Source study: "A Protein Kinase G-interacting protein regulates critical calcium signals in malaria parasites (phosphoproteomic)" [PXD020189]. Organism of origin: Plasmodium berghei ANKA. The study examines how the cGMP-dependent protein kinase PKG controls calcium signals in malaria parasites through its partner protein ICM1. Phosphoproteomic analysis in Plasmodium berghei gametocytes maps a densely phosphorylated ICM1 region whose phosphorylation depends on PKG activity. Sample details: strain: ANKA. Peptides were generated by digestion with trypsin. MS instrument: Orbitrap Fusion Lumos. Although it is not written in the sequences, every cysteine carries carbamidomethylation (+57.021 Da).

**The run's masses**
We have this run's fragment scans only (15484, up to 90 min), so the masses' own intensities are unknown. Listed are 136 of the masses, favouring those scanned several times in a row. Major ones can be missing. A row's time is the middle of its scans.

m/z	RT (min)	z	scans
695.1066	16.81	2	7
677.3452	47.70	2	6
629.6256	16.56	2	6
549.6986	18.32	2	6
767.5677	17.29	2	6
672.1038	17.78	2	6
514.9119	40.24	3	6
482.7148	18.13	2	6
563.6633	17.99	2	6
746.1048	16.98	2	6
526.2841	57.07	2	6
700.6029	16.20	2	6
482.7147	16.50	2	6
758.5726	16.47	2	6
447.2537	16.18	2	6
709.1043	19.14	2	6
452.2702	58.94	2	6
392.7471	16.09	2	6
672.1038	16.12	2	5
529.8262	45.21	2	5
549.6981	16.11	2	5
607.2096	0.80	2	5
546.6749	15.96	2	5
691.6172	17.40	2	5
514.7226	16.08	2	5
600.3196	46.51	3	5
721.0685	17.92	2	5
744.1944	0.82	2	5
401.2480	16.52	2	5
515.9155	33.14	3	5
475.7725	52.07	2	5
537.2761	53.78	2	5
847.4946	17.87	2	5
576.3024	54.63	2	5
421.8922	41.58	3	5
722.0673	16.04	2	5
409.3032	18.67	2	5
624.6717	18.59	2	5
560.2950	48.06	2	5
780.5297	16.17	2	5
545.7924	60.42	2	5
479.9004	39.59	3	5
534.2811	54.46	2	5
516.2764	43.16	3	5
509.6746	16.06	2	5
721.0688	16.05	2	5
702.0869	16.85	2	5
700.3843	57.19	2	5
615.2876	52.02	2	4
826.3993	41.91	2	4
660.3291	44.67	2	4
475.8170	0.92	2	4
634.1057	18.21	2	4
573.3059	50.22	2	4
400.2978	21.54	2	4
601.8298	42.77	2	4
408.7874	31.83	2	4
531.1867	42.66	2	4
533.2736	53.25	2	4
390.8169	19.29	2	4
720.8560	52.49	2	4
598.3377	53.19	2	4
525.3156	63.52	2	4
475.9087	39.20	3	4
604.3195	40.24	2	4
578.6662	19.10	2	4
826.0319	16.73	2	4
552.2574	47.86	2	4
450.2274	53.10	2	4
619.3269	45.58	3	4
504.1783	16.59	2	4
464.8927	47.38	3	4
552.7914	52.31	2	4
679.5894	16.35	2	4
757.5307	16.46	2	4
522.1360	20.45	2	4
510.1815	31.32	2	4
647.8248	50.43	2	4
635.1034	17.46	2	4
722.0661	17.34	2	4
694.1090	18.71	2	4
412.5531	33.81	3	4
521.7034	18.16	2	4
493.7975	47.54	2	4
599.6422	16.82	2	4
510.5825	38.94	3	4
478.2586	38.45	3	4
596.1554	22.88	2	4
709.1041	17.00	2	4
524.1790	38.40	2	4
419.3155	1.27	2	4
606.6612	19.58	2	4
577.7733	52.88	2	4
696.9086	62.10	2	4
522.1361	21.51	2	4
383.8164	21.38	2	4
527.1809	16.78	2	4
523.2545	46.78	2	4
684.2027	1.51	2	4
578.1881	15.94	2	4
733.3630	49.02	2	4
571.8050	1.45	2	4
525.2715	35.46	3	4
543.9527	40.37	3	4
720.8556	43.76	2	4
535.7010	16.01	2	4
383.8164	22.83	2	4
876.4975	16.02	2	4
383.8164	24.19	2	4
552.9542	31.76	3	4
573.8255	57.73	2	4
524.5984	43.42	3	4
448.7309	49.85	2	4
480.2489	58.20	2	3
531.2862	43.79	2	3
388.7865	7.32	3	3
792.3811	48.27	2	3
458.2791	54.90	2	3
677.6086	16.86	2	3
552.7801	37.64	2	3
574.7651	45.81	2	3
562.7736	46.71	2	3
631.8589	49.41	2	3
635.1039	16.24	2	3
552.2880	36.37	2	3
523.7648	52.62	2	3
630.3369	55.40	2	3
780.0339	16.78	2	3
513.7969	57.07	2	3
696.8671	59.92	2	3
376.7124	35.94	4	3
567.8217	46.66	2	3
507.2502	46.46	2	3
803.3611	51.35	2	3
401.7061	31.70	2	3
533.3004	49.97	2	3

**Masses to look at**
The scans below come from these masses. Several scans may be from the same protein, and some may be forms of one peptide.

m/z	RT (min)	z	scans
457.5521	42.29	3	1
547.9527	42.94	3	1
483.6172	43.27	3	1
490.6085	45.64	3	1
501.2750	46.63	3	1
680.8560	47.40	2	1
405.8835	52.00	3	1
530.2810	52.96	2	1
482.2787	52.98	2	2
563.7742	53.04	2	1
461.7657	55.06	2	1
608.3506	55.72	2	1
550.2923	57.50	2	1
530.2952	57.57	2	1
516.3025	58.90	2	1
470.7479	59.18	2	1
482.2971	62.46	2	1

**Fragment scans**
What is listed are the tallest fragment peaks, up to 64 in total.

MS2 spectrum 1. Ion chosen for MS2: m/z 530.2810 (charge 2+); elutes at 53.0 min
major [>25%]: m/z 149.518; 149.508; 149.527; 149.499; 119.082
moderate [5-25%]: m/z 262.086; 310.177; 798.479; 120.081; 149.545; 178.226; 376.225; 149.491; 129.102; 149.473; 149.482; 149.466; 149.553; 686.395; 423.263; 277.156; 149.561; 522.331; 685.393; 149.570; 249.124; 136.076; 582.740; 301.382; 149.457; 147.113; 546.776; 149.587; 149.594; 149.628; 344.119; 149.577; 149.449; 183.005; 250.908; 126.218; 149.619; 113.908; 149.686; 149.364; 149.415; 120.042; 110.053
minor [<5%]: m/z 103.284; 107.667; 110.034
Marked peaks: {"147.113": "y1+ +K", "310.177": "y2+ +Y", "423.263": "y3+ +I", "522.331": "y4+ +V", "685.393": "y5+ +Y", "798.479": "y6+ +L", "262.086": "b2+ +TC", "129.102": "y1-H2O+", "136.076": "immonium Y"}
Ranked matches:
1. TCLYVIYK, probability 0.99

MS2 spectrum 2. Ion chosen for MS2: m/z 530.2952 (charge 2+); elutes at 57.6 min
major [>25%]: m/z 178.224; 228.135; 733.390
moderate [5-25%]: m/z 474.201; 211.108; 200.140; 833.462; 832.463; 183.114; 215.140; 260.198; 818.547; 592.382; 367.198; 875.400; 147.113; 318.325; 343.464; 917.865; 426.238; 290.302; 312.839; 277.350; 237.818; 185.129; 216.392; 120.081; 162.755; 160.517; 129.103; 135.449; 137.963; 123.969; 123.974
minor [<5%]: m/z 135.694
Marked peaks: {"147.113": "y1+ +K", "260.198": "y2+ +L", "733.390": "y6+", "367.198": "y6++", "832.463": "y7+ +V", "228.135": "b2+ +LN", "129.103": "y1-H2O+", "211.108": "b2-NH3+", "200.140": "a2+", "474.201": "internal PFND", "120.081": "immonium F"}
Ranked matches:
1. LNVPFNDLK, probability 0.75

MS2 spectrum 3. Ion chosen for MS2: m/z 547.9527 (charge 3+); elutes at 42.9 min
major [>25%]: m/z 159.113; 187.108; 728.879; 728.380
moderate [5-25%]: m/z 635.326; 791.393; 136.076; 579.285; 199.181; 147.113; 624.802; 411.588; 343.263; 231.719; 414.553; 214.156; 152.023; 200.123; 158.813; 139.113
Marked peaks: {"147.113": "y1+ +K", "791.393": "y7+", "635.326": "y11++", "728.380": "y13++ +SV", "187.108": "b2+ +SV", "159.113": "a2+", "728.879": "y13++ M+1"}
Ranked matches:
1. SVSVILDHSENVNTK, probability 0.90

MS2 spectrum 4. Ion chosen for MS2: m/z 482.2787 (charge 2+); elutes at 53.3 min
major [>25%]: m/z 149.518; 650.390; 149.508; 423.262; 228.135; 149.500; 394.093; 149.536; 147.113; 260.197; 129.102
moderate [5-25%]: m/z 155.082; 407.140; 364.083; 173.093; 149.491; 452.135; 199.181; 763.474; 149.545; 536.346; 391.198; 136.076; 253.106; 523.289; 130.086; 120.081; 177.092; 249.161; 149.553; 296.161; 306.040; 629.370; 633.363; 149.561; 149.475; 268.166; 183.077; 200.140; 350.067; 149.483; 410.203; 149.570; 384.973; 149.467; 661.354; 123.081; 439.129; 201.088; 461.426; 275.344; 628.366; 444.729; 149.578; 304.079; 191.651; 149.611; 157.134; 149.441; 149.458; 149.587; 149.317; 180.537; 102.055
Marked peaks: {"147.113": "y1+ +K", "260.197": "y2+ +L", "423.262": "y3+ +Y", "536.346": "y4+ +I", "650.390": "y5+ +N", "763.474": "y6+ +I", "201.088": "b2+ +EA", "129.102": "y1-H2O+", "130.086": "y1-NH3+", "633.363": "y5-NH3+", "183.077": "b2-H2O+", "296.161": "b3-H2O+", "410.203": "b4-H2O+", "523.289": "b5-H2O+", "102.055": "a1+", "173.093": "a2+", "391.198": "internal NIY", "136.076": "immonium Y"}
Ranked matches:
1. EAINIYLK, probability 0.99

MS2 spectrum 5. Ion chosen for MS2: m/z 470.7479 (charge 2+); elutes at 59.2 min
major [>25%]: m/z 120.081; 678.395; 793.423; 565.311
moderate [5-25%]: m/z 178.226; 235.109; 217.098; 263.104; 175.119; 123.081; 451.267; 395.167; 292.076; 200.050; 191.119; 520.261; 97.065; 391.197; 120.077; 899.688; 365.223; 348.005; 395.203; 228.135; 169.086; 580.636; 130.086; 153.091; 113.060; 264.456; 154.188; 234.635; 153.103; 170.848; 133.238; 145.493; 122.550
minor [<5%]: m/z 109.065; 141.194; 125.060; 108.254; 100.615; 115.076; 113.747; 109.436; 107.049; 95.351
Marked peaks: {"175.119": "y1+ +R", "451.267": "y3+ +YL", "565.311": "y4+ +N", "678.395": "y5+ +L", "793.423": "y6+ +D", "263.104": "b2+ +FD", "235.109": "a2+", "228.135": "internal LN", "391.197": "internal LNY", "120.081": "immonium F"}
Ranked matches:
1. FDLNYLR, probability 0.99

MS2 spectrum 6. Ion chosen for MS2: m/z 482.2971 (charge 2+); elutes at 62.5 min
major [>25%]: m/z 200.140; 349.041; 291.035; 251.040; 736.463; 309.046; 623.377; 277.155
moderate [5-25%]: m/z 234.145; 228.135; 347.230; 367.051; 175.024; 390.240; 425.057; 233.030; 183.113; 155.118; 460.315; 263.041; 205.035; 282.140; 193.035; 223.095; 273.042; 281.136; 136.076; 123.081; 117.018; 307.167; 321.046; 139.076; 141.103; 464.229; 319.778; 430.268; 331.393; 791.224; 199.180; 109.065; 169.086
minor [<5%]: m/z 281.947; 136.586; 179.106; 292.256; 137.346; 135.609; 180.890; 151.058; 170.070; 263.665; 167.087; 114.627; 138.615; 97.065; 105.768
Marked peaks: {"234.145": "y2+ +SK", "347.230": "y3+ +L", "460.315": "y4+ +L", "623.377": "y5+ +Y", "736.463": "y6+ +I", "228.135": "b2+ +NI", "200.140": "a2+", "390.240": "internal IIY", "136.076": "immonium Y"}
Ranked matches:
1. NIIYLLSK, probability 0.98

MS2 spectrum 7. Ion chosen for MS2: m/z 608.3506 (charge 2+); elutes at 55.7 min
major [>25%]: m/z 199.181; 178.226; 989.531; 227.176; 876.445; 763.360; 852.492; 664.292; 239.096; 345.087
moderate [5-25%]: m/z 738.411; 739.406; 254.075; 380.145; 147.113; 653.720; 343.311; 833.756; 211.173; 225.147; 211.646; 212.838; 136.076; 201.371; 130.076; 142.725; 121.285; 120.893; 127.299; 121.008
Marked peaks: {"147.113": "y1+ +K", "664.292": "y6+", "763.360": "y7+ +V", "876.445": "y8+ +L", "989.531": "y9+ +L", "227.176": "b2+ +LI", "199.181": "a2+"}
Ranked matches:
1. LILLVNDNSSK, probability 0.99

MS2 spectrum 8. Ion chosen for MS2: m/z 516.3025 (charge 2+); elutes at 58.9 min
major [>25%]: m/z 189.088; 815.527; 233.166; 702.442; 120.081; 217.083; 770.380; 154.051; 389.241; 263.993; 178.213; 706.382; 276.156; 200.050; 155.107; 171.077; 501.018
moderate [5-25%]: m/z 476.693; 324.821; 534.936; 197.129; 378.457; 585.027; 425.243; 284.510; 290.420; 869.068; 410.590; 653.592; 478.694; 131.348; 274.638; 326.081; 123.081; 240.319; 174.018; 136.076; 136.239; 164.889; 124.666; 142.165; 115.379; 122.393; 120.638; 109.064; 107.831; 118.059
Marked peaks: {"276.156": "y2+ +EK", "389.241": "y3+ +L", "702.442": "y6+ +SLI", "815.527": "y7+ +I", "217.083": "b2+ +SE", "189.088": "a2+"}
Ranked matches:
1. SEISLILEK, probability 0.95

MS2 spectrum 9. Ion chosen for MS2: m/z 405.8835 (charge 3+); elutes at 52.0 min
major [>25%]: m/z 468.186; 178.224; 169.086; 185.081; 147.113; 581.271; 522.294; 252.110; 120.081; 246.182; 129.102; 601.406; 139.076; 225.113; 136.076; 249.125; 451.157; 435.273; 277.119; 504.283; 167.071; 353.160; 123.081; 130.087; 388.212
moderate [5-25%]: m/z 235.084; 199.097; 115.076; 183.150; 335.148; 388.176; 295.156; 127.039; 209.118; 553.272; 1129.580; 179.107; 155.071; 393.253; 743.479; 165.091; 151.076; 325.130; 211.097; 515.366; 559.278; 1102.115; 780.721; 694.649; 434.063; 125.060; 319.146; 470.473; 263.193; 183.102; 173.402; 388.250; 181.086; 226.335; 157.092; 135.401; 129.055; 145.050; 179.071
Marked peaks: {"147.113": "y1+ +K", "246.182": "y2+ +V", "393.253": "y3+ +F", "522.294": "y4+ +E", "252.110": "b2+ +NH", "353.160": "b3+ +T", "468.186": "b4+ +D", "581.271": "b5+ +L", "129.102": "y1-H2O+", "130.087": "y1-NH3+", "504.283": "y4-H2O+", "235.084": "b2-NH3+", "335.148": "b3-H2O+", "451.157": "b4-NH3+", "553.272": "a5+", "120.081": "immonium F"}
Ranked matches:
1. NHTDLIEFVK, probability 0.99

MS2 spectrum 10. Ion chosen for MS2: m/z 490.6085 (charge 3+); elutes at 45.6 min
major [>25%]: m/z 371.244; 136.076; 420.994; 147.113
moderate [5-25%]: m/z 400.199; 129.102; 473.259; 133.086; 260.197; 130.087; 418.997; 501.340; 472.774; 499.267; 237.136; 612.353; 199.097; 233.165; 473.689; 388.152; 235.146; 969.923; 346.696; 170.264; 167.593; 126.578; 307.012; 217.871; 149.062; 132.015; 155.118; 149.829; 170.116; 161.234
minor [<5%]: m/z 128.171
Marked peaks: {"147.113": "y1+ +K", "260.197": "y2+ +L", "501.340": "y4+ +QI", "400.199": "b3+ +YVH", "499.267": "b4+ +V", "612.353": "b5+ +I", "129.102": "y1-H2O+", "130.087": "y1-NH3+", "235.146": "a2+", "136.076": "immonium Y"}
Ranked matches:
1. YVHVINNEQILK, probability 0.99

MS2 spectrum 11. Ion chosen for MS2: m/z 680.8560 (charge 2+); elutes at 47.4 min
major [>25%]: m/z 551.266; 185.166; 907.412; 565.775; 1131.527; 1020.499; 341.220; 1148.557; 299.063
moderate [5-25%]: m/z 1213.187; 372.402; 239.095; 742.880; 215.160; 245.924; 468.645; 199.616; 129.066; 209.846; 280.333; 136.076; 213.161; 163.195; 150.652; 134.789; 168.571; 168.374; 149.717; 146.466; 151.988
Marked peaks: {"551.266": "y4+", "907.412": "y7+ +NNQ", "1020.499": "y8+ +I", "1148.557": "y9+ +Q", "213.161": "b2+ +LV", "341.220": "b3+ +Q", "1131.527": "y9-NH3+", "185.166": "a2+"}
Ranked matches:
1. LVQINNQPCFK, probability 0.90

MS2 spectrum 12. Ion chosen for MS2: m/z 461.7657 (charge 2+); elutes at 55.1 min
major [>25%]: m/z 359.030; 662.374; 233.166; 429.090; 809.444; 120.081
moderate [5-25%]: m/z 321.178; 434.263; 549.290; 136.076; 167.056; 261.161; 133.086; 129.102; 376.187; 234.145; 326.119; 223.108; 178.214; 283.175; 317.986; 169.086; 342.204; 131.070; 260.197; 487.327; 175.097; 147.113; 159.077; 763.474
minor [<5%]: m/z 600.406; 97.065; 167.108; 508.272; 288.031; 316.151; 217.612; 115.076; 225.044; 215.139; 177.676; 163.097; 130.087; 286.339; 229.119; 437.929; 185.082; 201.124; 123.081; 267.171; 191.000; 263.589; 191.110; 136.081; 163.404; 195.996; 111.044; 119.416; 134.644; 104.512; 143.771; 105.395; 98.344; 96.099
Marked peaks: {"147.113": "y1+ +K", "234.145": "y2+ +S", "321.178": "y3+ +S", "434.263": "y4+ +I", "549.290": "y5+ +D", "662.374": "y6+ +I", "809.444": "y7+ +F", "261.161": "b2+ +IF", "129.102": "y1-H2O+", "130.087": "y1-NH3+", "233.166": "a2+", "316.151": "internal DIS", "342.204": "internal IDI", "376.187": "internal FID", "120.081": "immonium F"}
Ranked matches:
1. IFIDISSK, probability 0.95

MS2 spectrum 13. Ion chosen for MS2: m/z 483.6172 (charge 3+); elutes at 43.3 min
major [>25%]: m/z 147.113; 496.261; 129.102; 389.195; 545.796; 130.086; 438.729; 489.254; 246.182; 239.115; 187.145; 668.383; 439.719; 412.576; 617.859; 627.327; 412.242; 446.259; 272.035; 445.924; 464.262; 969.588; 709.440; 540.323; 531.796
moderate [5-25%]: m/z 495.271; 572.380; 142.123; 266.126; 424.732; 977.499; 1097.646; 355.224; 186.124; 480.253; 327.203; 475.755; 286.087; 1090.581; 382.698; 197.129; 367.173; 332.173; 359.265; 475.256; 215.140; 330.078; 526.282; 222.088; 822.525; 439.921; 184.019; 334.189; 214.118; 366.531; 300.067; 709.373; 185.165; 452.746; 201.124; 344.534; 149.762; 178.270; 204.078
Marked peaks: {"147.113": "y1+ +K", "246.182": "y2+ +V", "359.265": "y3+ +I", "572.380": "y5+ +NV", "709.440": "y6+ +H", "355.224": "y6++", "822.525": "y7+ +L", "969.588": "y8+ +F", "1097.646": "y9+ +Q", "617.859": "y10++ +H", "412.242": "y10+++", "668.383": "y11++ +T", "445.924": "y11+++", "215.140": "b2+ +IT", "480.253": "b4+ +HQ", "627.327": "b5+ +F", "496.261": "b8++ +LHN", "1090.581": "b9+ +V", "545.796": "b9++", "129.102": "y1-H2O+", "130.086": "y1-NH3+", "197.129": "b2-H2O+", "334.189": "b3-H2O+", "187.145": "a2+", "186.124": "internal NV-CO", "214.118": "internal NV", "239.115": "internal TH", "266.126": "internal HQ", "327.203": "internal NVI", "367.173": "internal THQ", "464.262": "internal LHNV", "526.282": "internal HQFL", "412.576": "y10+++ M+1", "446.259": "y11+++ M+1"}
Ranked matches:
1. ITHQFLHNVIVK, probability 0.99

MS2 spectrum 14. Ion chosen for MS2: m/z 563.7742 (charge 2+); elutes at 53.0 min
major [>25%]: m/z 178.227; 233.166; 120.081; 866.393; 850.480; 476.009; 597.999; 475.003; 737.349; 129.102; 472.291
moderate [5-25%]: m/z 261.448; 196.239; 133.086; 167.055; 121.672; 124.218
Marked peaks: {"866.393": "y7+", "737.349": "b6+", "129.102": "y1-H2O+", "233.166": "a2+", "120.081": "immonium F"}
Ranked matches:
1. LFEFAENEK, probability 0.90

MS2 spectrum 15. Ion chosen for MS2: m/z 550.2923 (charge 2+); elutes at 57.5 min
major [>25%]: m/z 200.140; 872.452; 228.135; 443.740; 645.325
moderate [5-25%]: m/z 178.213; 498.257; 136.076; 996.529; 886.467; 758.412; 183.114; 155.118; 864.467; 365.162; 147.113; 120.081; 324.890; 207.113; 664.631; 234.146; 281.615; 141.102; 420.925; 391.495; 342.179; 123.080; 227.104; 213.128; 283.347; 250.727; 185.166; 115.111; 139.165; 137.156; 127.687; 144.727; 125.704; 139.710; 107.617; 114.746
Marked peaks: {"147.113": "y1+ +K", "234.146": "y2+ +S", "498.257": "y4+ +TY", "645.325": "y5+ +F", "758.412": "y6+ +L", "872.452": "y7+ +N", "228.135": "b2+ +NI", "342.179": "b3+ +N", "200.140": "a2+", "120.081": "immonium F", "136.076": "immonium Y"}
Ranked matches:
1. NINLFTYSK, probability 0.99

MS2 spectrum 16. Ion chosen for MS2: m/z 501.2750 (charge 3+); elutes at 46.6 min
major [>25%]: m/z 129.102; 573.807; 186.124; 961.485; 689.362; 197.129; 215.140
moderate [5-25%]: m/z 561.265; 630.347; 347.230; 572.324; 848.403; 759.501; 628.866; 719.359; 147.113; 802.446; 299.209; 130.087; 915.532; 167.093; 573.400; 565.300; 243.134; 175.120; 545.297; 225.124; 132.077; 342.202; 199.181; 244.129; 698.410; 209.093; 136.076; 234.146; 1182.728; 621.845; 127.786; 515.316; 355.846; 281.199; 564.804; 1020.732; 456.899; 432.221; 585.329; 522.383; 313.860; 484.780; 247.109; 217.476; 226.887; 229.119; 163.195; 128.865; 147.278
Marked peaks: {"147.113": "y1+ +K", "347.230": "y3+ +SI", "719.359": "y6+ +EEN", "848.403": "y7+ +E", "961.485": "y8+ +L", "545.297": "y9++ +K", "573.807": "y10++ +G", "630.347": "y11++ +I", "243.134": "b2+ +EL", "129.102": "y1-H2O+", "130.087": "y1-NH3+", "564.804": "y10-H2O++", "225.124": "b2-H2O+", "215.140": "a2+", "299.209": "internal IGK"}
Ranked matches:
1. ELIGKLEEENSIK, probability 0.99
Probable second peptide in the scan: DKIDILLKEQER, 3+, precursor 500.62. Ions: y1+ 175.120, b2+ 244.129, y3+ 432.221, y4+ 561.265, b5+ 585.329, y5+ 689.362, b6+ 698.410, y6+ 802.446, y7+ 915.532

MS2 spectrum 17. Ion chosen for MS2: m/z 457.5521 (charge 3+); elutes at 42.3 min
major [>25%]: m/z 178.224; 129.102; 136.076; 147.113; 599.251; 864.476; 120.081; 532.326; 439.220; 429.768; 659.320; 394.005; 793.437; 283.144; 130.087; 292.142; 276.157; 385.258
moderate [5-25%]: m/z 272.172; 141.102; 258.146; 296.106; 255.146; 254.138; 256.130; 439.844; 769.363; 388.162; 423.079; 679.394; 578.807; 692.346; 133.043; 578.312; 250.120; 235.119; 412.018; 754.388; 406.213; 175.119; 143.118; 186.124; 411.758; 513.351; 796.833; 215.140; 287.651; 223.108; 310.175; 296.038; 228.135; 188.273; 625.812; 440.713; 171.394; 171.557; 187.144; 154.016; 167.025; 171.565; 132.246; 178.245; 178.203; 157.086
Marked peaks: {"147.113": "y1+ +K", "276.157": "y2+ +E", "439.220": "y3+ +Y", "599.251": "y4+ +C", "769.363": "y6+ +GL", "388.162": "b3+ +SYH", "659.320": "b6+ +TLG", "129.102": "y1-H2O+", "130.087": "y1-NH3+", "258.146": "y2-H2O+", "754.388": "b7-H2O+", "223.108": "a2+", "133.043": "immonium C(cam)", "136.076": "immonium Y"}
Ranked matches:
1. SYHTLGLCYEK, probability 0.99

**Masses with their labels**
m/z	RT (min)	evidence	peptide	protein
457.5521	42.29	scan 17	SYHTLGLCYEK	Myosin-specific chaperone UNC, putative (A0A509AL13)
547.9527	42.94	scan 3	SVSVILDHSENVNTK	Exportin-1, putative (A0A509AF90)
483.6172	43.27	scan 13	ITHQFLHNVIVK	Exportin-1, putative (A0A509AF90)
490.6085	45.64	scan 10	YVHVINNEQILK	Myosin-specific chaperone UNC, putative (A0A509AL13)
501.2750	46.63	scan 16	ELIGKLEEENSIK	Exportin-1, putative (A0A509AF90)
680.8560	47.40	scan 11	LVQINNQPCFK	nicotinate phosphoribosyltransferase (A0A509APQ1)
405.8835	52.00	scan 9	NHTDLIEFVK	Uncharacterized protein (A0A509AES8)
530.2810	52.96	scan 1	TCLYVIYK	Myosin-specific chaperone UNC, putative (A0A509AL13)
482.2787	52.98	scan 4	EAINIYLK	Myosin-specific chaperone UNC, putative (A0A509AL13)
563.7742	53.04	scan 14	LFEFAENEK	Exportin-1, putative (A0A509AF90)
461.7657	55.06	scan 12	IFIDISSK	nicotinate phosphoribosyltransferase (A0A509APQ1)
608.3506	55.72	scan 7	LILLVNDNSSK	Uncharacterized protein (A0A509AES8)
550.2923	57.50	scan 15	NINLFTYSK	Myosin-specific chaperone UNC, putative (A0A509AL13)
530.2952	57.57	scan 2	LNVPFNDLK (uncertain)	nicotinate phosphoribosyltransferase (A0A509APQ1), if the peptide is right
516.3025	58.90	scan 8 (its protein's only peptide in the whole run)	SEISLILEK	Uncharacterized protein (A0A509ANI2) (rests on one peptide)
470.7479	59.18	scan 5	FDLNYLR	Uncharacterized protein (A0A509AES8)
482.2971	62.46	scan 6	NIIYLLSK	Uncharacterized protein (A0A509AES8)

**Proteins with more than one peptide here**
- Scans 1, 4, 10, 15 and 17: 5 peptides of Myosin-specific chaperone UNC, putative (PBANKA_1023000, A0A509AL13). These scans cover residues 32-39, 127-137, 261-268, 372-383 and 638-646 of its 1153 residues.
- Scans 3, 13, 14 and 16: 4 peptides of Exportin-1, putative (PBANKA_0401500, A0A509AF90). These scans cover residues 61-75, 400-412, 671-679 and 1065-1076 of its 1246 residues.
- Scans 5, 6, 7 and 9: 4 peptides of Uncharacterized protein (PBANKA_0509700, A0A509AES8). These scans cover residues 172-181, 1162-1172, 1421-1428 and 2669-2675 of its 4696 residues.
- Scans 11 and 12: 2 peptides of nicotinate phosphoribosyltransferase (PBANKA_1127700, A0A509APQ1). These scans cover residues 490-497 and 552-562 of its 689 residues. Scan 2 may belong here too.